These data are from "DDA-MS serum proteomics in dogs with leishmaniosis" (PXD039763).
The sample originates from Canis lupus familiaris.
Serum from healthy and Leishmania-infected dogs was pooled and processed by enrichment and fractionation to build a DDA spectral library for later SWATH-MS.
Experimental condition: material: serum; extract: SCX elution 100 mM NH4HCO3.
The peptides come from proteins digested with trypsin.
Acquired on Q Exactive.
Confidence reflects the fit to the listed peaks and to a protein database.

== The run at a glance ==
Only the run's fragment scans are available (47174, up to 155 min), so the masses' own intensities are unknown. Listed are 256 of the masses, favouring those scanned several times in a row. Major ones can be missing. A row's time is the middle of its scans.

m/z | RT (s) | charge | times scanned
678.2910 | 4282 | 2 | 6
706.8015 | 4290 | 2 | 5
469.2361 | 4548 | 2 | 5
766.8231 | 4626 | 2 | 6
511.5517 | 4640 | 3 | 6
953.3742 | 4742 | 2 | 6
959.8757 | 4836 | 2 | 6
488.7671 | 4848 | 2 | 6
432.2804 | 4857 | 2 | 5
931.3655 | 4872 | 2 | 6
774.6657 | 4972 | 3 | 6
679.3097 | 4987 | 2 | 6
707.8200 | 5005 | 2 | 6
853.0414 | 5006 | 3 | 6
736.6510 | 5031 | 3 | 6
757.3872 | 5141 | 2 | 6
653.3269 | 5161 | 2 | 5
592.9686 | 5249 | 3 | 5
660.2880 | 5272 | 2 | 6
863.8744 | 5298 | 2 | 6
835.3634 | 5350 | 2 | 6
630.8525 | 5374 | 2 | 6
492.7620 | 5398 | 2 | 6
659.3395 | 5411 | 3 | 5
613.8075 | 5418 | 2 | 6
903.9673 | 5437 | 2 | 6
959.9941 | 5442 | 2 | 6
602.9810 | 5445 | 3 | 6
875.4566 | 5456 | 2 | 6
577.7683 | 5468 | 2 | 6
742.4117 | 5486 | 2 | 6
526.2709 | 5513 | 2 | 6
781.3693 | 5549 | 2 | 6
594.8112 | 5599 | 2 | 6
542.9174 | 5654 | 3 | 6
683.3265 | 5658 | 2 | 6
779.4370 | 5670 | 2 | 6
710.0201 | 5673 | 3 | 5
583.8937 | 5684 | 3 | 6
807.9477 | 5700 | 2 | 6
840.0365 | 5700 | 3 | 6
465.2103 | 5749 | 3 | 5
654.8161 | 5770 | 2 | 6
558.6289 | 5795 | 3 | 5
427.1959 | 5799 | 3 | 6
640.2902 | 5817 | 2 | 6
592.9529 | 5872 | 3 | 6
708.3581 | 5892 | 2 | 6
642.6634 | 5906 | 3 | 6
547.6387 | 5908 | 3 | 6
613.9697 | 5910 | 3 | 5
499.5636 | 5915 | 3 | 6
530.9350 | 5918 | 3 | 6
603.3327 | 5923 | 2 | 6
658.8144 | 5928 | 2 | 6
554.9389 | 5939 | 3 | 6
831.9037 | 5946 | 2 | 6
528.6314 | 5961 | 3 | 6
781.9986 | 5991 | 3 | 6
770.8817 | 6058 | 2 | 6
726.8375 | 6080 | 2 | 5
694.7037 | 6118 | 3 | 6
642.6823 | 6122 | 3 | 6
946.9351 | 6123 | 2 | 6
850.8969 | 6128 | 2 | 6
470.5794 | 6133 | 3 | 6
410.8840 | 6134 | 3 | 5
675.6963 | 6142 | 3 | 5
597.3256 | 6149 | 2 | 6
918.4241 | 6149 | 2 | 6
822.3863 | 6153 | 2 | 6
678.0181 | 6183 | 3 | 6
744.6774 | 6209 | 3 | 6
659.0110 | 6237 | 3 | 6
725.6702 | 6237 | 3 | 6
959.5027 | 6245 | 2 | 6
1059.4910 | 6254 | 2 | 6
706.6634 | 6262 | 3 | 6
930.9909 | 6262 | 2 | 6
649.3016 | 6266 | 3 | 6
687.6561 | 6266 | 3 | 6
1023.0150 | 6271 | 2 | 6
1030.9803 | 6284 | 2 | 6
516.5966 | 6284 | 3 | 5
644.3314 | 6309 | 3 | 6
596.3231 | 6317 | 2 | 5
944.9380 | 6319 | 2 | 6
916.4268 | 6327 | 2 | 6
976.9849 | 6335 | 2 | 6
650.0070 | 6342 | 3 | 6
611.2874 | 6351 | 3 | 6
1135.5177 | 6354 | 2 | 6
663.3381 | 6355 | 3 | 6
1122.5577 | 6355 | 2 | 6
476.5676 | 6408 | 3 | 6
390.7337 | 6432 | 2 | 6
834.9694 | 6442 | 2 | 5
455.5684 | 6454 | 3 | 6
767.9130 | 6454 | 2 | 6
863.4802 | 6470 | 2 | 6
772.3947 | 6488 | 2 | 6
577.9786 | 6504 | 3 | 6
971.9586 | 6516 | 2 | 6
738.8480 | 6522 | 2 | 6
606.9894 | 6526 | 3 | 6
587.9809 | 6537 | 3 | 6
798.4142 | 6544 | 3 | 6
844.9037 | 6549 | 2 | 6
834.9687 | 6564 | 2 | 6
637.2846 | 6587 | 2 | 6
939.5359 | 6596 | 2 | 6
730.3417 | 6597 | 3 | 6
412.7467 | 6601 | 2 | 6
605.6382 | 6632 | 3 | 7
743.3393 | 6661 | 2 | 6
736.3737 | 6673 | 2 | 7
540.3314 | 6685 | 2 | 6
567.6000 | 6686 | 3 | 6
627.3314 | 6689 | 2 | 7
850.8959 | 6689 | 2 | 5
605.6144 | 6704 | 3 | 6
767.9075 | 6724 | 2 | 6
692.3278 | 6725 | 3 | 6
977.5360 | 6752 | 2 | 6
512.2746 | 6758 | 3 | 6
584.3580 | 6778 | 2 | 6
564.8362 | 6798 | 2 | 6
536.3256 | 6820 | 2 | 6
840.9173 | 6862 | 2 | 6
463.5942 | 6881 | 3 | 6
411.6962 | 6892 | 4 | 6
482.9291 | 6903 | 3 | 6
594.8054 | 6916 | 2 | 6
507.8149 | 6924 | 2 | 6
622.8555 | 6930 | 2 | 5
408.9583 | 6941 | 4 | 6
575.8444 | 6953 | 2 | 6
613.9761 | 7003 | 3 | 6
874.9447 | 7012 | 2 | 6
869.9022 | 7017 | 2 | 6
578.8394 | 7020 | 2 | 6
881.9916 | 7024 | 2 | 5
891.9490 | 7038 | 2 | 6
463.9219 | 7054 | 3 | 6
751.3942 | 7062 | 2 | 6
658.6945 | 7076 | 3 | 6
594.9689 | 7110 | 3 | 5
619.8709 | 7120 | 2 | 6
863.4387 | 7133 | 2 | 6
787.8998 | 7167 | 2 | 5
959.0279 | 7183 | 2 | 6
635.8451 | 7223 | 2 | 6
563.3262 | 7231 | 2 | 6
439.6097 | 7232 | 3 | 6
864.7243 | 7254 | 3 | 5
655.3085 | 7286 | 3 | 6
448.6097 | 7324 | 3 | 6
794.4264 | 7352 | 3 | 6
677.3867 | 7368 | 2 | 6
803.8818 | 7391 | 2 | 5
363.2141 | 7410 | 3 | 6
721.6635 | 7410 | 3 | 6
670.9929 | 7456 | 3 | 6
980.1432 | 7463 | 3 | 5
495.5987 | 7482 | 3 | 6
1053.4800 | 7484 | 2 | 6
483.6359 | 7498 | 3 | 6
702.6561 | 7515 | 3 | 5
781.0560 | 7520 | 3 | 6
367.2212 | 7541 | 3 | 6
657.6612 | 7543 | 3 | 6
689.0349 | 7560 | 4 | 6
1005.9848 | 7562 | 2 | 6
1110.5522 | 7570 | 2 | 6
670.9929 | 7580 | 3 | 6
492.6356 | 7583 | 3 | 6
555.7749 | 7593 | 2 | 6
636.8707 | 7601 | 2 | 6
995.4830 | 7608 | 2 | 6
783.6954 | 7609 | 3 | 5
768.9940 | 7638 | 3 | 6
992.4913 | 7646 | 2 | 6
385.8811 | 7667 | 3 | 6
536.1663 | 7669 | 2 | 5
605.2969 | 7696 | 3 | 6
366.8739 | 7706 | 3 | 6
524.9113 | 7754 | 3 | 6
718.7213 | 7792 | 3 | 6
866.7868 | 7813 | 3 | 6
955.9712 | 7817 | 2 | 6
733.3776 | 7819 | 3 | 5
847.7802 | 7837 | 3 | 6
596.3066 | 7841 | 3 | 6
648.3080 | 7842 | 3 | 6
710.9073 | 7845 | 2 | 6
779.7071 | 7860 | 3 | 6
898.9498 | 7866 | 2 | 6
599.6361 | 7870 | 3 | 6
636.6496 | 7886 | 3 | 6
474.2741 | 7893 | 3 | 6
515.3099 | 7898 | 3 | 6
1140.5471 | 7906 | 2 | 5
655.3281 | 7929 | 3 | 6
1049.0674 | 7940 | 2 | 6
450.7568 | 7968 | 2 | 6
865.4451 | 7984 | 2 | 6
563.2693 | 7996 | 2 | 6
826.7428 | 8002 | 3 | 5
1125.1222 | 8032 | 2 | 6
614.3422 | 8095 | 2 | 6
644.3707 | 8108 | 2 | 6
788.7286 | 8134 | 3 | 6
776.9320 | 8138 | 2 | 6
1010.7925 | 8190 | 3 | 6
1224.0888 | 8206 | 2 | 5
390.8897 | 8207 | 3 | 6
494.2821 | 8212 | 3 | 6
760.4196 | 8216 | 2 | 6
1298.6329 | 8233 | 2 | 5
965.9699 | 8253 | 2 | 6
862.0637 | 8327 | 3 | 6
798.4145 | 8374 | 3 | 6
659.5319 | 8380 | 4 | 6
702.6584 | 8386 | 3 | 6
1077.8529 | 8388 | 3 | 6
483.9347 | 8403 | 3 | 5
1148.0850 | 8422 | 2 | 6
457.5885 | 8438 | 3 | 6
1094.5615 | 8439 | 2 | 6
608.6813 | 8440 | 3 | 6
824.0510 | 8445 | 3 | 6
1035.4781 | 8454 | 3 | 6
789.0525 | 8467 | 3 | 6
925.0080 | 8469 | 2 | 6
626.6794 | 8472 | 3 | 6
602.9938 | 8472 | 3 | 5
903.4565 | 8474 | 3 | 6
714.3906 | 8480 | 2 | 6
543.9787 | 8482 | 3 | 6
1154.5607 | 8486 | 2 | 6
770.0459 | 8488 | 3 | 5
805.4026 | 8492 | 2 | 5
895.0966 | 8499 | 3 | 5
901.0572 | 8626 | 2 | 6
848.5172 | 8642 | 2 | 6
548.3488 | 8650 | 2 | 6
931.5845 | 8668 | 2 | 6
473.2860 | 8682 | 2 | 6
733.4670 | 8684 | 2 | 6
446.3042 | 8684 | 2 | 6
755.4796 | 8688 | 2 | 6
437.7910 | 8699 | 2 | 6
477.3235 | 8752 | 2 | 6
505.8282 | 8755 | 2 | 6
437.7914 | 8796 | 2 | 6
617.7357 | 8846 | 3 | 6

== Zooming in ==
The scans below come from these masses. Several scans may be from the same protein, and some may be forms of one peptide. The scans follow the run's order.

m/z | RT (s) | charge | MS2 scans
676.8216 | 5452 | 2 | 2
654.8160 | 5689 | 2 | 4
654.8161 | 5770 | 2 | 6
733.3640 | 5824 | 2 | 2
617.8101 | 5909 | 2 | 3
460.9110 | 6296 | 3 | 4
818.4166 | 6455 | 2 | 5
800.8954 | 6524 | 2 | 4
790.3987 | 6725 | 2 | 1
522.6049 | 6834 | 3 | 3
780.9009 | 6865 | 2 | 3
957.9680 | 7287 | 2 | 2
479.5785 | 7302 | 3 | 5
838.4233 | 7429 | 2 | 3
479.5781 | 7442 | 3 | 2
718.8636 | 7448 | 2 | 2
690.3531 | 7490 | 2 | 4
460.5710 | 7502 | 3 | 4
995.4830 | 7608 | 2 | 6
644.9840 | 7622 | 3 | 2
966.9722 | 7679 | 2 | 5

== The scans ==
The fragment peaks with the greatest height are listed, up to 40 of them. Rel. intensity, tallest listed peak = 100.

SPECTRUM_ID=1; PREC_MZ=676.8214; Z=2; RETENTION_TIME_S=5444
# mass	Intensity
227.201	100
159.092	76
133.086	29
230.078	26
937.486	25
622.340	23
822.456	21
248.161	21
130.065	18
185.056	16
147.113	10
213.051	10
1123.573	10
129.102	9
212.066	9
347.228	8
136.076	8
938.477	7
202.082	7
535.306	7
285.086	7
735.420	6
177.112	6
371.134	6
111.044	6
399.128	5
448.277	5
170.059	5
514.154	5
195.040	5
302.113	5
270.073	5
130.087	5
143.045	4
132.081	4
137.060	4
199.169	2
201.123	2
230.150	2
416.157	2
Proposed sequence: DNWDSLSSTVTK
Match probability: 0.99
What each peak is:
| m/z | ion |
|---|---|
| 129.102 | y(1)-H2O |
| 130.087 | y(1)-NH3 |
| 147.113 | y(1) |
| 159.092 | immonium W |
| 201.123 | internal SL |
| 202.082 | a(2) |
| 212.066 | b(2)-H2O |
| 213.051 | b(2)-NH3 |
| 230.078 | b(2) |
| 230.150 | y(2)-H2O |
| 248.161 | y(2) |
| 302.113 | internal WD |
| 347.228 | y(3) |
| 399.128 | b(3)-NH3 |
| 416.157 | b(3) |
| 448.277 | y(4) |
| 514.154 | b(4)-NH3 |
| 535.306 | y(5) |
| 622.340 | y(6) |
| 735.420 | y(7) |
| 822.456 | y(8) |
| 937.486 | y(9) |
| 1123.573 | y(10) |

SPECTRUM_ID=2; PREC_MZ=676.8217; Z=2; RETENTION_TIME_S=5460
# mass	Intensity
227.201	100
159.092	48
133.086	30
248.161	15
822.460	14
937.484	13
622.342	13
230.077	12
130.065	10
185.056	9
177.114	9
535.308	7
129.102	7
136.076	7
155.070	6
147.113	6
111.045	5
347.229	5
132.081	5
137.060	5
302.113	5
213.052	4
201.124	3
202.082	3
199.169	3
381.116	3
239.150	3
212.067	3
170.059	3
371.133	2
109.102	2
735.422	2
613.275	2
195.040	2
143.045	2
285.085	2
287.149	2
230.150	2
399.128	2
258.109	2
Same precursor as scan 1 and at about the same time. Shared peaks include scan 1's y(1), y(2), y(3), y(5), y(6), y(7), y(8) and y(9).
Proposed sequence: DNWDSLSSTVTK
Match probability: 0.99
What each peak is:
| m/z | ion |
|---|---|
| 129.102 | y(1)-H2O |
| 147.113 | y(1) |
| 159.092 | immonium W |
| 202.082 | a(2) |
| 212.067 | b(2)-H2O |
| 213.052 | b(2)-NH3 |
| 230.077 | b(2) |
| 230.150 | y(2)-H2O |
| 248.161 | y(2) |
| 347.229 | y(3) |
| 399.128 | b(3)-NH3 |
| 535.308 | y(5) |
| 622.342 | y(6) |
| 735.422 | y(7) |
| 822.460 | y(8) |
| 937.484 | y(9) |

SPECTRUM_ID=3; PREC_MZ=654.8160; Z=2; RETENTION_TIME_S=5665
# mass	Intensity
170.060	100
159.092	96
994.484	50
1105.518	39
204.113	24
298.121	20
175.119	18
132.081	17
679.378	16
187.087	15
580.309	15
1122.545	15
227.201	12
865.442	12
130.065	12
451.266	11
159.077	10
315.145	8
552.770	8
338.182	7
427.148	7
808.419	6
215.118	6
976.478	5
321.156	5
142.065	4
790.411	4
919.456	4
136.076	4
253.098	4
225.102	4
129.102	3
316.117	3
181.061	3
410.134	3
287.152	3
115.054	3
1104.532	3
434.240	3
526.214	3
Proposed sequence: WQE(cam)EVELYR
Match probability: 0.70
What each peak is:
| m/z | ion |
|---|---|
| 136.076 | immonium Y |
| 159.092 | immonium W |
| 175.119 | y(1) |
| 287.152 | a(2) |
| 298.121 | b(2)-NH3 |
| 315.145 | b(2) |
| 316.117 | internal E(cam)E |
| 321.156 | y(2)-NH3 |
| 338.182 | y(2) |
| 434.240 | y(3)-NH3 |
| 451.266 | y(3) |
| 552.770 | y(8)-H2O²⁺ |
| 580.309 | y(4) |
| 679.378 | y(5) |
| 790.411 | y(6)-H2O |
| 808.419 | y(6) |
| 976.478 | y(7)-H2O |
| 994.484 | y(7) |
| 1104.532 | y(8)-H2O |
| 1105.518 | y(8)-NH3 |
| 1122.545 | y(8) |

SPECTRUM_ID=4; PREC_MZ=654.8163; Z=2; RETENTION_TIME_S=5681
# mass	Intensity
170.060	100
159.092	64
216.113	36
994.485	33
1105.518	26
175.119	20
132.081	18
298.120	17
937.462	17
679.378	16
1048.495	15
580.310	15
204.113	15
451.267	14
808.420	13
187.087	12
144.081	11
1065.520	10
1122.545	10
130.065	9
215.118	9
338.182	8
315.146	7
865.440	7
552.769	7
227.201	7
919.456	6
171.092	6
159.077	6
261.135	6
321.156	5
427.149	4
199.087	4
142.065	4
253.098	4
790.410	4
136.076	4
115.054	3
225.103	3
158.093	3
Proposed sequence: WQE(cam)EVELYR
Match probability: 0.70
What each peak is:
| m/z | ion |
|---|---|
| 136.076 | immonium Y |
| 158.093 | y(1)-NH3 |
| 159.092 | immonium W |
| 175.119 | y(1) |
| 298.120 | b(2)-NH3 |
| 315.146 | b(2) |
| 321.156 | y(2)-NH3 |
| 338.182 | y(2) |
| 451.267 | y(3) |
| 552.769 | y(8)-H2O²⁺ |
| 580.310 | y(4) |
| 679.378 | y(5) |
| 790.410 | y(6)-H2O |
| 808.420 | y(6) |
| 994.485 | y(7) |
| 1105.518 | y(8)-NH3 |
| 1122.545 | y(8) |

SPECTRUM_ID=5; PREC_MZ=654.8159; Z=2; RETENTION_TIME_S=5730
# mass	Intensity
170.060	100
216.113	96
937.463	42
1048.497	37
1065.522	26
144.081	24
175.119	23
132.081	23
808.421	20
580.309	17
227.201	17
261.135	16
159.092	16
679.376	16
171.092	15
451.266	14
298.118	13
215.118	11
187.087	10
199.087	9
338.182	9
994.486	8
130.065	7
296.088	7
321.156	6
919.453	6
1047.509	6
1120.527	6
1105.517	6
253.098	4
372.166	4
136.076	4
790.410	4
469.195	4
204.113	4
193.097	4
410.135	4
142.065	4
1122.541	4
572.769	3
Proposed sequence: (cam)-WQEEVELYR
Match probability: 0.70
What each peak is:
| m/z | ion |
|---|---|
| 136.076 | immonium Y |
| 159.092 | immonium W |
| 175.119 | y(1) |
| 216.113 | a(1) |
| 321.156 | y(2)-NH3 |
| 338.182 | y(2) |
| 372.166 | b(2) |
| 451.266 | y(3) |
| 580.309 | y(4) |
| 679.376 | y(5) |
| 790.410 | y(6)-H2O |
| 808.421 | y(6) |
| 919.453 | y(7)-H2O |
| 937.463 | y(7) |
| 1047.509 | y(8)-H2O |
| 1048.497 | y(8)-NH3 |
| 1065.522 | y(8) |

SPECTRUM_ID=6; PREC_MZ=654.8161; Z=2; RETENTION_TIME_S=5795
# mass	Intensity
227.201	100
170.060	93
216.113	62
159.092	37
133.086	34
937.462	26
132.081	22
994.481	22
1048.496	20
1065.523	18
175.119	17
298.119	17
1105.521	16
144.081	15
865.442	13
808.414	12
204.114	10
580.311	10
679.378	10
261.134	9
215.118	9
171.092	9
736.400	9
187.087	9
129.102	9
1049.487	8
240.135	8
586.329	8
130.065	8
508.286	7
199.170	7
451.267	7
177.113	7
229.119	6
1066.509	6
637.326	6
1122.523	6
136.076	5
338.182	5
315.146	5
Proposed sequence: WQEE(cam)VELYR
Match probability: 0.45
Could also be: WQEEVE(cam)LYR, probability 0.20; WQE(cam)EVELYR, probability 0.05
The fragments leave the site open.
What each peak is for the leading candidate:
| m/z | ion |
|---|---|
| 136.076 | immonium Y |
| 159.092 | immonium W |
| 175.119 | y(1) |
| 298.119 | b(2)-NH3 |
| 315.146 | b(2) |
| 338.182 | y(2) |
| 451.267 | y(3) |
| 580.311 | y(4) |
| 679.378 | y(5) |
| 865.442 | y(6) |
| 994.481 | y(7) |
| 1105.521 | y(8)-NH3 |

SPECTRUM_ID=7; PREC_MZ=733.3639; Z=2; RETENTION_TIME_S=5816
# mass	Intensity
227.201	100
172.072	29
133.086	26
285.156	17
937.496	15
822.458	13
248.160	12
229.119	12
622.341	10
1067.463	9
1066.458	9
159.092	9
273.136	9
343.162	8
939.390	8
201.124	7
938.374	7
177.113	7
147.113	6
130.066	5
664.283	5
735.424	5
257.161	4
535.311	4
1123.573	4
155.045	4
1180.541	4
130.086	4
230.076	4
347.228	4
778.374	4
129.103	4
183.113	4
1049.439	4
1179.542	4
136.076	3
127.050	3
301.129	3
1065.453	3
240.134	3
Relative to scan 2, this peptide measures about 113.08 Da heavier. Shared peaks include that scan's y(1), y(2), y(3), y(5), y(6), y(7), y(8) and y(9). Moved by the same mass: that scan's b(2) to 343.162 (b(3) here).
Proposed sequence: LDNWDSLSSTVTK
Match probability: 0.99
What each peak is:
| m/z | ion |
|---|---|
| 129.103 | y(1)-H2O |
| 130.086 | y(1)-NH3 |
| 147.113 | y(1) |
| 159.092 | immonium W |
| 201.124 | a(2) |
| 229.119 | b(2) |
| 248.160 | y(2) |
| 343.162 | b(3) |
| 347.228 | y(3) |
| 535.311 | y(5) |
| 622.341 | y(6) |
| 735.424 | y(7) |
| 822.458 | y(8) |
| 937.496 | y(9) |
| 1123.573 | y(10) |

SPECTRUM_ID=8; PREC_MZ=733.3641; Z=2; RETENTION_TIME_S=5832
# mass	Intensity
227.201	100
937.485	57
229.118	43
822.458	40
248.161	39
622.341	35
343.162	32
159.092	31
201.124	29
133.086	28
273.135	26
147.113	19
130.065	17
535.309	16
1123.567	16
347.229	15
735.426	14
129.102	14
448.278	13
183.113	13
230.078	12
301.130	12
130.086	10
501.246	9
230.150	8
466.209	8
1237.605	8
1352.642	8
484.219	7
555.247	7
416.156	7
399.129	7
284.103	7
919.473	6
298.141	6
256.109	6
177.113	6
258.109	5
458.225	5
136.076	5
The same precursor as scan 7 and at about the same time. Recurring here: scan 7's y(2), y(3), y(5), y(6), y(7), y(8), y(9) and y(10).
Proposed sequence: LDNWDSLSSTVTK
Match probability: 0.99
What each peak is:
| m/z | ion |
|---|---|
| 129.102 | y(1)-H2O |
| 130.086 | y(1)-NH3 |
| 147.113 | y(1) |
| 159.092 | immonium W |
| 201.124 | a(2) |
| 229.118 | b(2) |
| 230.078 | internal DN |
| 230.150 | y(2)-H2O |
| 248.161 | y(2) |
| 273.135 | internal NW-CO |
| 301.130 | internal NW |
| 343.162 | b(3) |
| 347.229 | y(3) |
| 416.156 | internal DNW |
| 448.278 | y(4) |
| 535.309 | y(5) |
| 622.341 | y(6) |
| 735.426 | y(7) |
| 822.458 | y(8) |
| 919.473 | y(9)-H2O |
| 937.485 | y(9) |
| 1123.567 | y(10) |
| 1237.605 | y(11) |
| 1352.642 | y(12) |

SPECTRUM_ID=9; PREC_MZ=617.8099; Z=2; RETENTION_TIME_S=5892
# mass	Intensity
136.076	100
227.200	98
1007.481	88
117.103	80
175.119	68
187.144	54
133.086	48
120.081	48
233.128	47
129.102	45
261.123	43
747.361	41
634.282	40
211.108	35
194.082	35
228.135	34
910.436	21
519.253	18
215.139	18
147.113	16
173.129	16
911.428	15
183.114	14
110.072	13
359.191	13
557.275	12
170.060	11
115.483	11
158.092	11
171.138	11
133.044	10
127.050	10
Proposed sequence: VQPYLDD(-h2o)FQK
Match probability: 0.80
Could also be: VQPYLD(-h2o)DFQK, probability 0.05
The fragments leave the site open.
What each peak is for the leading candidate:
| m/z | ion |
|---|---|
| 120.081 | immonium F |
| 129.102 | y(1)-H2O |
| 136.076 | immonium Y |
| 147.113 | y(1) |
| 211.108 | b(2)-NH3 |
| 228.135 | b(2) |
| 519.253 | y(4) |
| 634.282 | y(5) |
| 747.361 | y(6) |
| 910.436 | y(7) |
| 1007.481 | y(8) |

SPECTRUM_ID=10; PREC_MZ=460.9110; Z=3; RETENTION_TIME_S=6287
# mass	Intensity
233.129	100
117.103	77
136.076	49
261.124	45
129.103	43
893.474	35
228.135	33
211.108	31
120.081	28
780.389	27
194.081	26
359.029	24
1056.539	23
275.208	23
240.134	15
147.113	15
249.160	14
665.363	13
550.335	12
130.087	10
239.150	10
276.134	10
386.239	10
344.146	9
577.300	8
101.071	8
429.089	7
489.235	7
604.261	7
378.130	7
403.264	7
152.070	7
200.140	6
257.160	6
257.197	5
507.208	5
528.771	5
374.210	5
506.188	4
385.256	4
Proposed sequence: VQPYLDDFQKK
Match probability: 0.99
What each peak is:
| m/z | ion |
|---|---|
| 101.071 | immonium Q |
| 120.081 | immonium F |
| 129.103 | y(1)-H2O |
| 130.087 | y(1)-NH3 |
| 136.076 | immonium Y |
| 147.113 | y(1) |
| 200.140 | a(2) |
| 211.108 | b(2)-NH3 |
| 228.135 | b(2) |
| 233.129 | internal PY-CO |
| 257.160 | internal QK |
| 257.197 | y(2)-H2O |
| 261.124 | internal PY |
| 275.208 | y(2) |
| 276.134 | internal FQ |
| 344.146 | internal LDD |
| 374.210 | internal PYL |
| 378.130 | internal DDF |
| 385.256 | y(3)-H2O |
| 386.239 | y(3)-NH3 |
| 403.264 | y(3) |
| 489.235 | internal PYLD |
| 506.188 | internal DDFQ |
| 507.208 | internal YLDD |
| 528.771 | y(8)²⁺ |
| 550.335 | y(4) |
| 577.300 | y(9)²⁺ |
| 604.261 | internal PYLDD |
| 665.363 | y(5) |
| 780.389 | y(6) |
| 893.474 | y(7) |
| 1056.539 | y(8) |

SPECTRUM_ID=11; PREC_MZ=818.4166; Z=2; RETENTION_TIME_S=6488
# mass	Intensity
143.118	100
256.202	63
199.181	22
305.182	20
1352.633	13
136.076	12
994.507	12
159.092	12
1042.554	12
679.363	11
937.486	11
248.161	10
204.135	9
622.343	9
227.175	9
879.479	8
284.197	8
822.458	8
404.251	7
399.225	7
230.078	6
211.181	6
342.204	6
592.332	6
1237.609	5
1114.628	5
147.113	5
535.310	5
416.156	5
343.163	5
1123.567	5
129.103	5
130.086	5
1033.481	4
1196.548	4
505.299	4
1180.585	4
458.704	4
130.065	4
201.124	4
Relative to scan 8, the neutral mass is about 170.11 Da heavier. Recurring here: scan 8's y(2), y(5), y(6), y(8), y(9), y(10), y(11) and y(12). Shifted by that mass: that scan's b(2) to 399.225 (b(3) here).
Proposed sequence: (cam)-LLDNWDSLSSTVTK
Match probability: 0.55
What each peak is:
| m/z | ion |
|---|---|
| 129.103 | y(1)-H2O |
| 130.086 | y(1)-NH3 |
| 143.118 | a(1) |
| 147.113 | y(1) |
| 159.092 | immonium W |
| 201.124 | internal SL |
| 230.078 | internal DN |
| 248.161 | y(2) |
| 256.202 | a(2) |
| 284.197 | b(2) |
| 343.163 | internal LDN |
| 399.225 | b(3) |
| 416.156 | internal DNW |
| 535.310 | y(5) |
| 622.343 | y(6) |
| 822.458 | y(8) |
| 937.486 | y(9) |
| 1123.567 | y(10) |
| 1237.609 | y(11) |
| 1352.633 | y(12) |

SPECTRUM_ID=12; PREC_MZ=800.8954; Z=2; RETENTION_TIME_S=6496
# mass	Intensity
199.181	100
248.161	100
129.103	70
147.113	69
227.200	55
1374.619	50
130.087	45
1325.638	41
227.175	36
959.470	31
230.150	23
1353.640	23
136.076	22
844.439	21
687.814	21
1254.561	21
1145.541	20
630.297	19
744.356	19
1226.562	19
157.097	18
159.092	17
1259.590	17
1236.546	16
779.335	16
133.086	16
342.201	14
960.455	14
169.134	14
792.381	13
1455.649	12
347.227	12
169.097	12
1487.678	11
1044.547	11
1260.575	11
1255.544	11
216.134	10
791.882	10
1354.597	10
Against scan 8, this peptide measures about 135.06 Da heavier. Recurring here: that scan's y(1), y(2) and y(3). Moved by the same mass: that scan's y(12) to 1487.678 (y(13) here).
Proposed sequence: LLDNWDSLSSTVTK with a sodium ion in place of a proton (+21.982 Da); the site is not settled
Match probability: 0.90
What each peak is:
| m/z | ion |
|---|---|
| 129.103 | y(1)-H2O |
| 130.087 | y(1)-NH3 |
| 147.113 | y(1) |
| 159.092 | immonium W |
| 199.181 | a(2) |
| 227.175 | b(2) |
| 230.150 | y(2)-H2O |
| 248.161 | y(2) |
| 342.201 | b(3) |
| 347.227 | y(3) |
| 630.297 | y(11)²⁺ |
| 687.814 | y(12)²⁺ |
| 744.356 | y(13)²⁺ |
| 779.335 | b(6) |
| 791.882 | precursor-H2O²⁺ |
| 792.381 | precursor-NH3²⁺ |
| 959.470 | y(9) |
| 1145.541 | y(10) |
| 1226.562 | a(11) |
| 1236.546 | b(11)-H2O |
| 1254.561 | b(11) |
| 1259.590 | y(11) |
| 1325.638 | a(12) |
| 1353.640 | b(12) |
| 1374.619 | y(12) |
| 1487.678 | y(13) |

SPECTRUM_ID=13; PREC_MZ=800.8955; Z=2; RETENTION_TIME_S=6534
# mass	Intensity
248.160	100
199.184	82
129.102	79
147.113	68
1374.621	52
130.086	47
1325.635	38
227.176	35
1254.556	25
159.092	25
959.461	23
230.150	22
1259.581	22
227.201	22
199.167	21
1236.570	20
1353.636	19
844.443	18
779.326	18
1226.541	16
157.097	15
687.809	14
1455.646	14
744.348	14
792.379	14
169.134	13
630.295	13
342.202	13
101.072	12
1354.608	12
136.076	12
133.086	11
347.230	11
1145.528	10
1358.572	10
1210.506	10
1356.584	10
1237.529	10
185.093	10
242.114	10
Same precursor as scan 12. The peaks in common include that scan's y(3), y(9), y(10), y(11), y(11)²⁺, y(12), y(12)²⁺ and y(13)²⁺.
Proposed sequence: LLDNWDSLSSTVTK with a sodium ion in place of a proton (+21.982 Da); the site is not settled
Match probability: 0.90
What each peak is:
| m/z | ion |
|---|---|
| 129.102 | y(1)-H2O |
| 130.086 | y(1)-NH3 |
| 147.113 | y(1) |
| 159.092 | immonium W |
| 199.184 | a(2) |
| 227.176 | b(2) |
| 230.150 | y(2)-H2O |
| 248.160 | y(2) |
| 342.202 | b(3) |
| 347.230 | y(3) |
| 630.295 | y(11)²⁺ |
| 687.809 | y(12)²⁺ |
| 744.348 | y(13)²⁺ |
| 779.326 | b(6) |
| 792.379 | precursor-NH3²⁺ |
| 959.461 | y(9) |
| 1145.528 | y(10) |
| 1236.570 | b(11)-H2O |
| 1237.529 | b(11)-NH3 |
| 1254.556 | b(11) |
| 1259.581 | y(11) |
| 1325.635 | a(12) |
| 1353.636 | b(12) |
| 1356.584 | y(12)-H2O |
| 1374.621 | y(12) |

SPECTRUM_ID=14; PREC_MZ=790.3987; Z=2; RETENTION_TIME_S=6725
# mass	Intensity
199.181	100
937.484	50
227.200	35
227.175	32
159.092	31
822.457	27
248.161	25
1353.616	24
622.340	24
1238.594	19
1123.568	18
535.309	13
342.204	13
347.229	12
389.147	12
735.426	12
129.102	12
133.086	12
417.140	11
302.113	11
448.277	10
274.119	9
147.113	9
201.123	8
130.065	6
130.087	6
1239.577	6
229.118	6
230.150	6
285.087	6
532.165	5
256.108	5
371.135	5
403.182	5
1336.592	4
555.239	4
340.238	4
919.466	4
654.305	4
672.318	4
Against scan 12, the neutral mass is about 20.99 Da lighter. Shared peaks include that scan's b(2), b(3), y(1), y(2) and y(3). Moved by the same mass: scan 12's y(11) to 1238.594, y(12) to 1353.616.
Proposed sequence: LLDN(deam)WDSLSSTVTK
Match probability: 0.99
What each peak is:
| m/z | ion |
|---|---|
| 129.102 | y(1)-H2O |
| 130.087 | y(1)-NH3 |
| 147.113 | y(1) |
| 159.092 | immonium W |
| 199.181 | a(2) |
| 201.123 | internal SL |
| 227.175 | b(2) |
| 229.118 | internal LD |
| 230.150 | y(2)-H2O |
| 248.161 | y(2) |
| 274.119 | internal N(deam)W-CO |
| 302.113 | internal N(deam)W |
| 342.204 | b(3) |
| 347.229 | y(3) |
| 371.135 | internal WDS-H2O |
| 389.147 | internal WDS |
| 403.182 | internal DSLS |
| 417.140 | internal DN(deam)W |
| 448.277 | y(4) |
| 532.165 | internal DN(deam)WD |
| 535.309 | y(5) |
| 622.340 | y(6) |
| 735.426 | y(7) |
| 822.457 | y(8) |
| 919.466 | y(9)-H2O |
| 937.484 | y(9) |
| 1123.568 | y(10) |
| 1238.594 | y(11) |
| 1336.592 | y(12)-NH3 |
| 1353.616 | y(12) |

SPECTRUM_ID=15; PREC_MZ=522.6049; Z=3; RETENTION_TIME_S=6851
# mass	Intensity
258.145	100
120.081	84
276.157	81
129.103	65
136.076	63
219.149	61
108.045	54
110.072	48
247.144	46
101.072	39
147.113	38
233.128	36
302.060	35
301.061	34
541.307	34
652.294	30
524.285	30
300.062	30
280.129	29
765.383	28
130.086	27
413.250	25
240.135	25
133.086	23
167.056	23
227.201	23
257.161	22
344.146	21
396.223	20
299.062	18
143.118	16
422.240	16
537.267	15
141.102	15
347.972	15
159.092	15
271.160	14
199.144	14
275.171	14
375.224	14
Proposed sequence: (cam)-QKVQPYLDDFQK
Match probability: 0.55
Could also be: QK(cam)VQPYLDDFQK, probability 0.15
The fragments leave the site open.
What each peak is for the leading candidate:
| m/z | ion |
|---|---|
| 101.072 | immonium Q |
| 120.081 | immonium F |
| 129.103 | y(1)-H2O |
| 130.086 | y(1)-NH3 |
| 136.076 | immonium Y |
| 147.113 | y(1) |
| 257.161 | y(2)-H2O |
| 258.145 | y(2)-NH3 |
| 271.160 | b(4)²⁺ |
| 275.171 | y(2) |
| 344.146 | internal LDD |
| 396.223 | b(3)-NH3 |
| 413.250 | b(3) |
| 422.240 | y(3) |
| 524.285 | b(4)-NH3 |
| 537.267 | y(4) |
| 541.307 | b(4) |
| 652.294 | y(5) |
| 765.383 | y(6) |

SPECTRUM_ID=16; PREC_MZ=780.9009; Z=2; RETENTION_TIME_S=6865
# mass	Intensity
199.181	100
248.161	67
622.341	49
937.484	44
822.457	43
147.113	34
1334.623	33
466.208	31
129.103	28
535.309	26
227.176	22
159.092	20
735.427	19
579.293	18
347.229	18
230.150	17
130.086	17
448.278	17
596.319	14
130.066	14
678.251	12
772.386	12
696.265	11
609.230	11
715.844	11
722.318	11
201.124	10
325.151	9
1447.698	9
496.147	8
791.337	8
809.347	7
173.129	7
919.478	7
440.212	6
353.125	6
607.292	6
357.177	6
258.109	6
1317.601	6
Relative to scan 14, this peptide measures about 19.00 Da lighter. Shared peaks include scan 14's y(2), y(3), y(4), y(5), y(6), y(7), y(8) and y(9). Moved by the same mass: scan 14's y(12) to 1334.623.
Proposed sequence: LLD(-h2o)NWDSLSSTVTK
Match probability: 0.85
What each peak is:
| m/z | ion |
|---|---|
| 129.103 | y(1)-H2O |
| 130.086 | y(1)-NH3 |
| 147.113 | y(1) |
| 159.092 | immonium W |
| 173.129 | internal SL-CO |
| 199.181 | a(2) |
| 201.124 | internal SL |
| 227.176 | b(2) |
| 230.150 | y(2)-H2O |
| 248.161 | y(2) |
| 325.151 | internal LD(-h2o)N |
| 347.229 | y(3) |
| 448.278 | y(4) |
| 535.309 | y(5) |
| 607.292 | b(5)-NH3 |
| 622.341 | y(6) |
| 715.844 | y(13)-NH3²⁺ |
| 722.318 | b(6)-NH3 |
| 735.427 | y(7) |
| 772.386 | precursor-NH3²⁺ |
| 809.347 | b(7)-NH3 |
| 822.457 | y(8) |
| 919.478 | y(9)-H2O |
| 937.484 | y(9) |
| 1317.601 | y(12)-NH3 |
| 1334.623 | y(12) |
| 1447.698 | y(13) |

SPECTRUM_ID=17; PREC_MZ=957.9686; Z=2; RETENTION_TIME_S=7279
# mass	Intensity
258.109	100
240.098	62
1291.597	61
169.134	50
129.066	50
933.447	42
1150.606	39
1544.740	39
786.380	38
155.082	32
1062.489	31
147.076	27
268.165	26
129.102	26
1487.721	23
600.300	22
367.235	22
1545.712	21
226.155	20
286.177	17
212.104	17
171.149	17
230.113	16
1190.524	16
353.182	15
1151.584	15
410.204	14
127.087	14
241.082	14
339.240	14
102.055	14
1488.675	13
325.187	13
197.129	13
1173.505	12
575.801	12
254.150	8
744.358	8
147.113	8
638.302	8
Proposed sequence: EQIGPVTQEFWD(-h2o)NLEK
Match probability: 0.70
Could also be: EQIGPVTQEFWDNLE(-h2o)K, probability 0.10; EQLGPVTQEFWDNLE(-h2o)K, probability 0.05
What each peak is for the leading candidate:
| m/z | ion |
|---|---|
| 102.055 | a(1) |
| 127.087 | internal GP-CO |
| 129.102 | y(1)-H2O |
| 147.113 | y(1) |
| 155.082 | internal GP |
| 169.134 | internal PV-CO |
| 197.129 | internal PV |
| 230.113 | a(2) |
| 240.098 | b(2)-H2O |
| 241.082 | b(2)-NH3 |
| 254.150 | internal GPV |
| 258.109 | b(2) |
| 268.165 | internal IGP |
| 353.182 | b(3)-H2O |
| 367.235 | internal IGPV |
| 410.204 | b(4)-H2O |
| 600.300 | y(5) |
| 744.358 | y(12)²⁺ |
| 786.380 | y(6) |
| 933.447 | y(7) |
| 1062.489 | y(8) |
| 1291.597 | y(10) |
| 1487.721 | y(12) |
| 1544.740 | y(13) |

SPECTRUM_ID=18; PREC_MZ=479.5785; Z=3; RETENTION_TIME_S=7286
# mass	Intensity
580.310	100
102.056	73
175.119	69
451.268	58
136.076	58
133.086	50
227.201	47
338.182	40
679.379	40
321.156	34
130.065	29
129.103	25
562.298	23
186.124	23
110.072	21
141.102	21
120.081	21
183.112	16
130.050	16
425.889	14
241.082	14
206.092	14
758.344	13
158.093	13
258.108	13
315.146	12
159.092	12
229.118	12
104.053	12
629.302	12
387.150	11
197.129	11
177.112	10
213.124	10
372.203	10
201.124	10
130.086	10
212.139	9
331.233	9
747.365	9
Proposed sequence: (cam)-KWQEEVELYR
Match probability: 0.75
Could also be: K(cam)WQEEVELYR, probability 0.10
The fragments leave the site open.
What each peak is for the leading candidate:
| m/z | ion |
|---|---|
| 102.056 | immonium E |
| 136.076 | immonium Y |
| 158.093 | y(1)-NH3 |
| 159.092 | immonium W |
| 175.119 | y(1) |
| 186.124 | b(1) |
| 201.124 | internal EV-CO |
| 229.118 | internal EV |
| 258.108 | internal QE |
| 315.146 | internal WQ |
| 321.156 | y(2)-NH3 |
| 338.182 | y(2) |
| 372.203 | b(2) |
| 387.150 | internal QEE |
| 451.268 | y(3) |
| 562.298 | y(4)-H2O |
| 580.310 | y(4) |
| 629.302 | b(4) |
| 679.379 | y(5) |
| 758.344 | b(5) |

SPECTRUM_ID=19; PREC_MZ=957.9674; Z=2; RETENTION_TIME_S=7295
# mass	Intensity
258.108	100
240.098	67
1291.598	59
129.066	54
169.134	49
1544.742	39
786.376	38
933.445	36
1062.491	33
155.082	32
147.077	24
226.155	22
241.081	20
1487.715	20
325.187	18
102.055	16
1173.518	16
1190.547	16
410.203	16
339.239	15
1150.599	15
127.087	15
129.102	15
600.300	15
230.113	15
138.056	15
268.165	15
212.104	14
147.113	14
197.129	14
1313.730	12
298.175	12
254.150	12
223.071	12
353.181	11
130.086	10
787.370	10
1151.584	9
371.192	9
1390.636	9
Proposed sequence: EQIGPVTQEFWD(-h2o)NLEK
Match probability: 0.75
Could also be: EQIGPVTQEFWDNLE(-h2o)K, probability 0.10; EQLGPVTQEFWDNLE(-h2o)K, probability 0.05
What each peak is for the leading candidate:
| m/z | ion |
|---|---|
| 102.055 | a(1) |
| 127.087 | internal GP-CO |
| 129.102 | y(1)-H2O |
| 130.086 | y(1)-NH3 |
| 147.113 | y(1) |
| 155.082 | internal GP |
| 169.134 | internal PV-CO |
| 197.129 | internal PV |
| 230.113 | a(2) |
| 240.098 | b(2)-H2O |
| 241.081 | b(2)-NH3 |
| 254.150 | internal GPV |
| 258.108 | b(2) |
| 268.165 | internal IGP |
| 298.175 | internal PVT |
| 353.181 | b(3)-H2O |
| 371.192 | b(3) |
| 410.203 | b(4)-H2O |
| 600.300 | y(5) |
| 786.376 | y(6) |
| 933.445 | y(7) |
| 1062.491 | y(8) |
| 1173.518 | y(9)-NH3 |
| 1190.547 | y(9) |
| 1291.598 | y(10) |
| 1487.715 | y(12) |
| 1544.742 | y(13) |

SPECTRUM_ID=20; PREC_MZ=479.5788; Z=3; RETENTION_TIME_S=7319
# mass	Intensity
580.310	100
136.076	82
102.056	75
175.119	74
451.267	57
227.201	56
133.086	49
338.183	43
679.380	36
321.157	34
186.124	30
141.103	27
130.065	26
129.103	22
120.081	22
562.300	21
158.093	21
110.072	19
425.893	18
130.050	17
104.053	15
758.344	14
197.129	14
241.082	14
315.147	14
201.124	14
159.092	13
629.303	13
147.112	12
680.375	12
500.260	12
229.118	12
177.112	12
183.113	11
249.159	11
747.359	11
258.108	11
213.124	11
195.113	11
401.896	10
Proposed sequence: (cam)-KWQEEVELYR
Match probability: 0.80
Could also be: K(cam)WQEEVELYR, probability 0.10
The fragments leave the site open.
What each peak is for the leading candidate:
| m/z | ion |
|---|---|
| 102.056 | immonium E |
| 136.076 | immonium Y |
| 158.093 | y(1)-NH3 |
| 159.092 | immonium W |
| 175.119 | y(1) |
| 186.124 | b(1) |
| 201.124 | internal EV-CO |
| 229.118 | internal EV |
| 258.108 | internal QE |
| 315.147 | internal WQ |
| 321.157 | y(2)-NH3 |
| 338.183 | y(2) |
| 451.267 | y(3) |
| 500.260 | b(3) |
| 562.300 | y(4)-H2O |
| 580.310 | y(4) |
| 629.303 | b(4) |
| 679.380 | y(5) |
| 758.344 | b(5) |

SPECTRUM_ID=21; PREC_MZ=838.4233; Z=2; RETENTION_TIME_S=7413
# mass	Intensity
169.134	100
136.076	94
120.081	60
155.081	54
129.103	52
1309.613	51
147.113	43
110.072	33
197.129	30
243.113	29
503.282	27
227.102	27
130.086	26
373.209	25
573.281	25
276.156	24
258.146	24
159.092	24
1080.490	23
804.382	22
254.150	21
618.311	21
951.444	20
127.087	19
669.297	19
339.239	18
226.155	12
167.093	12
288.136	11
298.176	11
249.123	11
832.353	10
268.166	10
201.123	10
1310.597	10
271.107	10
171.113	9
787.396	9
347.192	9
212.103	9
Proposed sequence: IGPVTQEFWDNLEK
Match probability: 0.55
Could also be: LGPVTQEFWDNLEK, probability 0.45
I/L variants: identical fragment masses.
What each peak is for the leading candidate:
| m/z | ion |
|---|---|
| 120.081 | immonium F |
| 129.103 | y(1)-H2O |
| 130.086 | y(1)-NH3 |
| 147.113 | y(1) |
| 159.092 | immonium W |
| 171.113 | b(2) |
| 254.150 | internal GPV |
| 258.146 | y(2)-H2O |
| 268.166 | b(3) |
| 276.156 | y(2) |
| 298.176 | internal PVT |
| 503.282 | y(4) |
| 618.311 | y(5) |
| 804.382 | y(6) |
| 1080.490 | y(8) |
| 1309.613 | y(10) |

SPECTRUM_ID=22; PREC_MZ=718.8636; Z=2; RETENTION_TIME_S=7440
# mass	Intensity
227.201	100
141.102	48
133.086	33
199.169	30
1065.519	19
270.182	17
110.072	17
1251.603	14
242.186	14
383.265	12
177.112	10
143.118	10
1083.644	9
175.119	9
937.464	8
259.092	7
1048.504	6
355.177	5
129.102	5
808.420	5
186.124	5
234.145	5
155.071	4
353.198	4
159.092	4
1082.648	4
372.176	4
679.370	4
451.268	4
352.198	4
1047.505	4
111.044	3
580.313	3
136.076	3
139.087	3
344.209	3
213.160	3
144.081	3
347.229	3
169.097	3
Proposed sequence: (cam)-KWQEEVELYR
Match probability: 0.70
Could also be: K(cam)WQEEVELYR, probability 0.20
The fragments leave the site open.
What each peak is for the leading candidate:
| m/z | ion |
|---|---|
| 136.076 | immonium Y |
| 159.092 | immonium W |
| 175.119 | y(1) |
| 186.124 | b(1) |
| 344.209 | a(2) |
| 355.177 | b(2)-NH3 |
| 451.268 | y(3) |
| 580.313 | y(4) |
| 679.370 | y(5) |
| 808.420 | y(6) |
| 937.464 | y(7) |
| 1047.505 | y(8)-H2O |
| 1048.504 | y(8)-NH3 |
| 1065.519 | y(8) |
| 1251.603 | y(9) |

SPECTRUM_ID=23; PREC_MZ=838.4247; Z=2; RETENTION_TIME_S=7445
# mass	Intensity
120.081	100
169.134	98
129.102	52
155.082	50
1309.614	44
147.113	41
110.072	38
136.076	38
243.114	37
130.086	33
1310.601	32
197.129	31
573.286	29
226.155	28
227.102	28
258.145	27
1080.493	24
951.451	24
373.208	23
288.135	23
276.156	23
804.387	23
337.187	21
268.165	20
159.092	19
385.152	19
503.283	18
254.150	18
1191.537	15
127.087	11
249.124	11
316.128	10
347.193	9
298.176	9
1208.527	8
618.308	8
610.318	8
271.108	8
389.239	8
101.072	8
Proposed sequence: IGPVTQEFWDNLEK
Match probability: 0.55
Could also be: LGPVTQEFWDNLEK, probability 0.45
I/L variants: identical fragment masses.
What each peak is for the leading candidate:
| m/z | ion |
|---|---|
| 101.072 | immonium Q |
| 120.081 | immonium F |
| 129.102 | y(1)-H2O |
| 130.086 | y(1)-NH3 |
| 147.113 | y(1) |
| 159.092 | immonium W |
| 254.150 | internal GPV |
| 258.145 | y(2)-H2O |
| 268.165 | b(3) |
| 276.156 | y(2) |
| 298.176 | internal PVT |
| 389.239 | y(3) |
| 503.283 | y(4) |
| 618.308 | y(5) |
| 804.387 | y(6) |
| 951.451 | y(7) |
| 1080.493 | y(8) |
| 1191.537 | y(9)-NH3 |
| 1309.614 | y(10) |

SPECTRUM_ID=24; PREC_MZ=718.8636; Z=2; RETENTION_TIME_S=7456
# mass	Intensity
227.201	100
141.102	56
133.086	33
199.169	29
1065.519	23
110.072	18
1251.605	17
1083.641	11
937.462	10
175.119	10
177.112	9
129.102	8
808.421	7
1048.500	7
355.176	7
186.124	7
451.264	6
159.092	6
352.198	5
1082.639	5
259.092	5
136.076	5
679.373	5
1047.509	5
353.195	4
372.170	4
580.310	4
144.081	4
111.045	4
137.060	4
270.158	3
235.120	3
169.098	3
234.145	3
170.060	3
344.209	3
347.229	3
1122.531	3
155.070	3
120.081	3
Proposed sequence: (cam)-KWQEEVELYR
Match probability: 0.75
Could also be: K(cam)WQEEVELYR, probability 0.15
The fragments leave the site open.
What each peak is for the leading candidate:
| m/z | ion |
|---|---|
| 136.076 | immonium Y |
| 159.092 | immonium W |
| 175.119 | y(1) |
| 186.124 | b(1) |
| 344.209 | a(2) |
| 355.176 | b(2)-NH3 |
| 451.264 | y(3) |
| 580.310 | y(4) |
| 679.373 | y(5) |
| 808.421 | y(6) |
| 937.462 | y(7) |
| 1047.509 | y(8)-H2O |
| 1048.500 | y(8)-NH3 |
| 1065.519 | y(8) |
| 1251.605 | y(9) |

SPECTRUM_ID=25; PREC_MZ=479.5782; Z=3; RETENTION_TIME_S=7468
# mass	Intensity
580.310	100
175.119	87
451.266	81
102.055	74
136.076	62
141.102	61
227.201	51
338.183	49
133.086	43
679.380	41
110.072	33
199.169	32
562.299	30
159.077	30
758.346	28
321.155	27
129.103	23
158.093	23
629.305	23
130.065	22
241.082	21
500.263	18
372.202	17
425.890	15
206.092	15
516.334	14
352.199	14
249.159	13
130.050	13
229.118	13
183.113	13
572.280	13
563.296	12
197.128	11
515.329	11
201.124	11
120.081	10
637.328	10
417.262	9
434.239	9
Proposed sequence: none found

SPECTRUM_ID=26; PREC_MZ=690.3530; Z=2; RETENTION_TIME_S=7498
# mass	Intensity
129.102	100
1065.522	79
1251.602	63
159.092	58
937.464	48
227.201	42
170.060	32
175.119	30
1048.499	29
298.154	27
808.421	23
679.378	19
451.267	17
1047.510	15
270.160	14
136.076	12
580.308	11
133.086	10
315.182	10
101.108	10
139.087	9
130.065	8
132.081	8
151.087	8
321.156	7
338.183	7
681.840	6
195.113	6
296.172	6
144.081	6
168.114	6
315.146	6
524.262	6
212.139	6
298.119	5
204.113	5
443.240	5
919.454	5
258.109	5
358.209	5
Proposed sequence: KWQEEVELYR
Match probability: 0.99
What each peak is:
| m/z | ion |
|---|---|
| 101.108 | a(1) |
| 136.076 | immonium Y |
| 159.092 | immonium W |
| 175.119 | y(1) |
| 258.109 | internal QE |
| 298.154 | b(2)-NH3 |
| 315.146 | internal WQ |
| 315.182 | b(2) |
| 321.156 | y(2)-NH3 |
| 338.183 | y(2) |
| 443.240 | b(3) |
| 451.267 | y(3) |
| 524.262 | y(8)-H2O²⁺ |
| 580.308 | y(4) |
| 679.378 | y(5) |
| 681.840 | precursor-NH3²⁺ |
| 808.421 | y(6) |
| 919.454 | y(7)-H2O |
| 937.464 | y(7) |
| 1047.510 | y(8)-H2O |
| 1048.499 | y(8)-NH3 |
| 1065.522 | y(8) |
| 1251.602 | y(9) |

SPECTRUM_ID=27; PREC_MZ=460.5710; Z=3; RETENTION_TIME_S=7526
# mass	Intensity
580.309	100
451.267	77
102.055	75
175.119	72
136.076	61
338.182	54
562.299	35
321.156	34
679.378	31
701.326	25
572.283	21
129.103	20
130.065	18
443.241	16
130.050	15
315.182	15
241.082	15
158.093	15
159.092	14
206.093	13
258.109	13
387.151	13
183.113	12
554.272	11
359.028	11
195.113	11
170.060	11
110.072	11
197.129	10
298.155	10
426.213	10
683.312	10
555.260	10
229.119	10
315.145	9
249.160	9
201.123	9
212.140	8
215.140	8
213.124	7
The same neutral mass as scan 26, at another charge and at about the same time. Shared peaks include scan 26's b(2), b(3), y(1), y(2), y(3), y(4) and y(5).
Proposed sequence: KWQEEVELYR
Match probability: 0.99
What each peak is:
| m/z | ion |
|---|---|
| 102.055 | immonium E |
| 136.076 | immonium Y |
| 158.093 | b(2)²⁺ |
| 159.092 | immonium W |
| 175.119 | y(1) |
| 201.123 | internal EV-CO |
| 229.119 | internal EV |
| 258.109 | internal QE |
| 298.155 | b(2)-NH3 |
| 315.145 | internal WQ |
| 315.182 | b(2) |
| 321.156 | y(2)-NH3 |
| 338.182 | y(2) |
| 387.151 | internal QEE |
| 426.213 | b(3)-NH3 |
| 443.241 | b(3) |
| 451.267 | y(3) |
| 554.272 | b(4)-H2O |
| 555.260 | b(4)-NH3 |
| 562.299 | y(4)-H2O |
| 572.283 | b(4) |
| 580.309 | y(4) |
| 679.378 | y(5) |
| 683.312 | b(5)-H2O |
| 701.326 | b(5) |

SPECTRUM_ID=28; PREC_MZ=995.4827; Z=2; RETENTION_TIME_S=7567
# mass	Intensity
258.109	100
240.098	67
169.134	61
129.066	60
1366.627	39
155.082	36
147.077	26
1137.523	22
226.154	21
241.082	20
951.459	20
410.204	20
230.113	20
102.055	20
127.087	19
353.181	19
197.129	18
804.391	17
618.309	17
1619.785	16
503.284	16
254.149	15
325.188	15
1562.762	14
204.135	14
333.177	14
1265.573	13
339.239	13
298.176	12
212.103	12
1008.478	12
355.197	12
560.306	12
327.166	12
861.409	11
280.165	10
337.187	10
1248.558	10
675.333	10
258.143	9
Proposed sequence: unknown

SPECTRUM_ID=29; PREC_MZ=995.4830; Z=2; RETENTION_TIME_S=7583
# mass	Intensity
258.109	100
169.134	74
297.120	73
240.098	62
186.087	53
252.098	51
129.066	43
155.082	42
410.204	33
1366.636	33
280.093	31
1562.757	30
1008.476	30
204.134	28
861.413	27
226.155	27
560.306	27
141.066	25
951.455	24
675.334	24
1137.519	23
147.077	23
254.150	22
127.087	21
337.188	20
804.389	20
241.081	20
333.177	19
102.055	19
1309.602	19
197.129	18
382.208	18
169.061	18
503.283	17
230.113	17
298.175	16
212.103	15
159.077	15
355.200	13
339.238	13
Proposed sequence: EQIGPVTQEFWDNLE(cam)K
Match probability: 0.30
Could also be: EQLGPVTQEFWDNLE(cam)K, probability 0.25; EQIGPVTQEFWDNLEK(cam), probability 0.20
What each peak is for the leading candidate:
| m/z | ion |
|---|---|
| 102.055 | a(1) |
| 230.113 | a(2) |
| 240.098 | b(2)-H2O |
| 241.081 | b(2)-NH3 |
| 254.150 | internal GPV |
| 258.109 | b(2) |
| 298.175 | internal PVT |
| 333.177 | y(2) |
| 355.200 | internal GPVT |
| 410.204 | b(4)-H2O |
| 560.306 | y(4) |
| 675.334 | y(5) |
| 861.413 | y(6) |
| 1008.476 | y(7) |
| 1137.519 | y(8) |
| 1366.636 | y(10) |
| 1562.757 | y(12) |

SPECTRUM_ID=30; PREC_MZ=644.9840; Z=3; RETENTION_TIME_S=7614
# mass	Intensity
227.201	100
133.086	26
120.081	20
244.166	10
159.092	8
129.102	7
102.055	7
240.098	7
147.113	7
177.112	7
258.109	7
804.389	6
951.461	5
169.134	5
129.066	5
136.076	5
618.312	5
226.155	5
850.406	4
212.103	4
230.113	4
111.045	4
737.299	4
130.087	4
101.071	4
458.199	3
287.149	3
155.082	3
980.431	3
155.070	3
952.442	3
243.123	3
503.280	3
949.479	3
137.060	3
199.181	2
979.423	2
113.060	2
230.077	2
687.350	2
Proposed sequence: EQIGPVTQEFWDNLEK
Match probability: 0.45
Could also be: EQLGPVTQEFWDNLEK, probability 0.45
I/L variants: identical fragment masses.
What each peak is for the leading candidate:
| m/z | ion |
|---|---|
| 101.071 | immonium Q |
| 102.055 | a(1) |
| 120.081 | immonium F |
| 129.102 | y(1)-H2O |
| 130.087 | y(1)-NH3 |
| 147.113 | y(1) |
| 159.092 | immonium W |
| 230.113 | a(2) |
| 240.098 | b(2)-H2O |
| 258.109 | b(2) |
| 503.280 | y(4) |
| 618.312 | y(5) |
| 804.389 | y(6) |
| 951.461 | y(7) |

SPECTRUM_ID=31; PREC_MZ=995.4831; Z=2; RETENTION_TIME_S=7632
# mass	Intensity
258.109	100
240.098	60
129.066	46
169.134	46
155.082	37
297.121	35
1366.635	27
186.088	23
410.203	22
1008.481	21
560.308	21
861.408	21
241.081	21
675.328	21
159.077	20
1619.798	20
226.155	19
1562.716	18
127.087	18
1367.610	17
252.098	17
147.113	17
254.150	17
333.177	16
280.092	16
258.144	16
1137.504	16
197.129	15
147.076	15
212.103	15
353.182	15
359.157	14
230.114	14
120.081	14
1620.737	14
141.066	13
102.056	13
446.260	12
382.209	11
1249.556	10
Proposed sequence: EQIGPVTQEFWDNLE(cam)K
Match probability: 0.50
Could also be: EQLGPVTQEFWDNLE(cam)K, probability 0.40
I/L variants: identical fragment masses.
What each peak is for the leading candidate:
| m/z | ion |
|---|---|
| 102.056 | a(1) |
| 120.081 | immonium F |
| 127.087 | internal GP-CO |
| 147.113 | y(1) |
| 155.082 | internal GP |
| 169.134 | internal PV-CO |
| 197.129 | internal PV |
| 230.114 | a(2) |
| 240.098 | b(2)-H2O |
| 241.081 | b(2)-NH3 |
| 254.150 | internal GPV |
| 258.109 | b(2) |
| 333.177 | y(2) |
| 353.182 | b(3)-H2O |
| 359.157 | internal TQE |
| 410.203 | b(4)-H2O |
| 446.260 | y(3) |
| 560.308 | y(4) |
| 675.328 | y(5) |
| 861.408 | y(6) |
| 1008.481 | y(7) |
| 1137.504 | y(8) |
| 1366.635 | y(10) |

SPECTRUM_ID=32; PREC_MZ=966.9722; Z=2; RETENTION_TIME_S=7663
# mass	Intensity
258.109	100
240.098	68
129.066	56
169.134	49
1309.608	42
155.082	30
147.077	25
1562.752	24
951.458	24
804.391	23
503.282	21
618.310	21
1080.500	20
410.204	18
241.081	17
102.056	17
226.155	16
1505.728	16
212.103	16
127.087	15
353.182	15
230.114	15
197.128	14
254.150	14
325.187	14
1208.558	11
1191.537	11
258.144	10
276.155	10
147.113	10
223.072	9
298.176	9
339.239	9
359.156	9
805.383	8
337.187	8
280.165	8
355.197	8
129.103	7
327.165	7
Proposed sequence: EQIGPVTQEFWDNLEK
Match probability: 0.50
Could also be: EQLGPVTQEFWDNLEK, probability 0.45
I/L variants: identical fragment masses.
What each peak is for the leading candidate:
| m/z | ion |
|---|---|
| 102.056 | a(1) |
| 127.087 | internal GP-CO |
| 129.103 | y(1)-H2O |
| 147.113 | y(1) |
| 155.082 | internal GP |
| 169.134 | internal PV-CO |
| 197.128 | internal PV |
| 230.114 | a(2) |
| 240.098 | b(2)-H2O |
| 241.081 | b(2)-NH3 |
| 254.150 | internal GPV |
| 258.109 | b(2) |
| 258.144 | y(2)-H2O |
| 276.155 | y(2) |
| 280.165 | internal PVT-H2O |
| 298.176 | internal PVT |
| 353.182 | b(3)-H2O |
| 355.197 | internal GPVT |
| 359.156 | internal TQE |
| 410.204 | b(4)-H2O |
| 503.282 | y(4) |
| 618.310 | y(5) |
| 804.391 | y(6) |
| 951.458 | y(7) |
| 1080.500 | y(8) |
| 1191.537 | y(9)-NH3 |
| 1208.558 | y(9) |
| 1309.608 | y(10) |
| 1505.728 | y(12) |
| 1562.752 | y(13) |

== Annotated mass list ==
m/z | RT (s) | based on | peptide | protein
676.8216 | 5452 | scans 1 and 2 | DNWDSLSSTVTK | APOA1
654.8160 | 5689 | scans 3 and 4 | WQE(cam)EVELYR (uncertain) | APOA1, if the peptide is right
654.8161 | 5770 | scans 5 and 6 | (cam)-WQEEVELYR (uncertain) | APOA1, if the peptide is right
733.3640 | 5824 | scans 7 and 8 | LDNWDSLSSTVTK | APOA1
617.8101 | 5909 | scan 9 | VQPYLDD(-h2o)FQK (site uncertain) | APOA1
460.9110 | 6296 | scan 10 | VQPYLDDFQKK | APOA1
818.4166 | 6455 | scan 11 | (cam)-LLDNWDSLSSTVTK (uncertain) | APOA1, if the peptide is right
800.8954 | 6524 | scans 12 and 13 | LLDNWDSLSSTVTK, carrying a sodium ion in place of a proton (+21.982 Da) at an undetermined site | APOA1
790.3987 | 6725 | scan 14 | LLDN(deam)WDSLSSTVTK | APOA1
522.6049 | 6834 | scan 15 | (cam)-QKVQPYLDDFQK (uncertain) | APOA1, if the peptide is right
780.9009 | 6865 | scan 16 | LLD(-h2o)NWDSLSSTVTK | APOA1
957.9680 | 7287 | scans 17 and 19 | EQIGPVTQEFWD(-h2o)NLEK (site uncertain) | APOA1
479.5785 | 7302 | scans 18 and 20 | (cam)-KWQEEVELYR (site uncertain) | APOA1
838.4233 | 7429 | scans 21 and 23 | IGPVTQEFWDNLEK (I or L uncertain) | APOA1
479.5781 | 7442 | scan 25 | not assigned | -
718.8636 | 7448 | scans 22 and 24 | (cam)-KWQEEVELYR (site uncertain) | APOA1
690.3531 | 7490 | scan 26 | KWQEEVELYR | APOA1
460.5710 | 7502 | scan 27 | KWQEEVELYR | APOA1
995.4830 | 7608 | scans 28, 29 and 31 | EQIGPVTQEFWDNLE(cam)K (I or L uncertain) | APOA1
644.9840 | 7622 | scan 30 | EQIGPVTQEFWDNLEK (I or L uncertain) | APOA1
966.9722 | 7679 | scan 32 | EQIGPVTQEFWDNLEK (I or L uncertain) | APOA1

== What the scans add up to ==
- Scans 1, 2, 7, 8, 9, 10, 12, 13, 14, 16, 17, 18, 19, 20, 21, 22, 23, 24, 26, 27, 30, 31 and 32: 8 peptides of Apolipoprotein A-I (APOA1, P02648). These scans cover residues 69-82, 85-100 and 120-139 of its 266 residues. Scans 3, 4, 5, 6, 11, 15 and 29 may belong here too.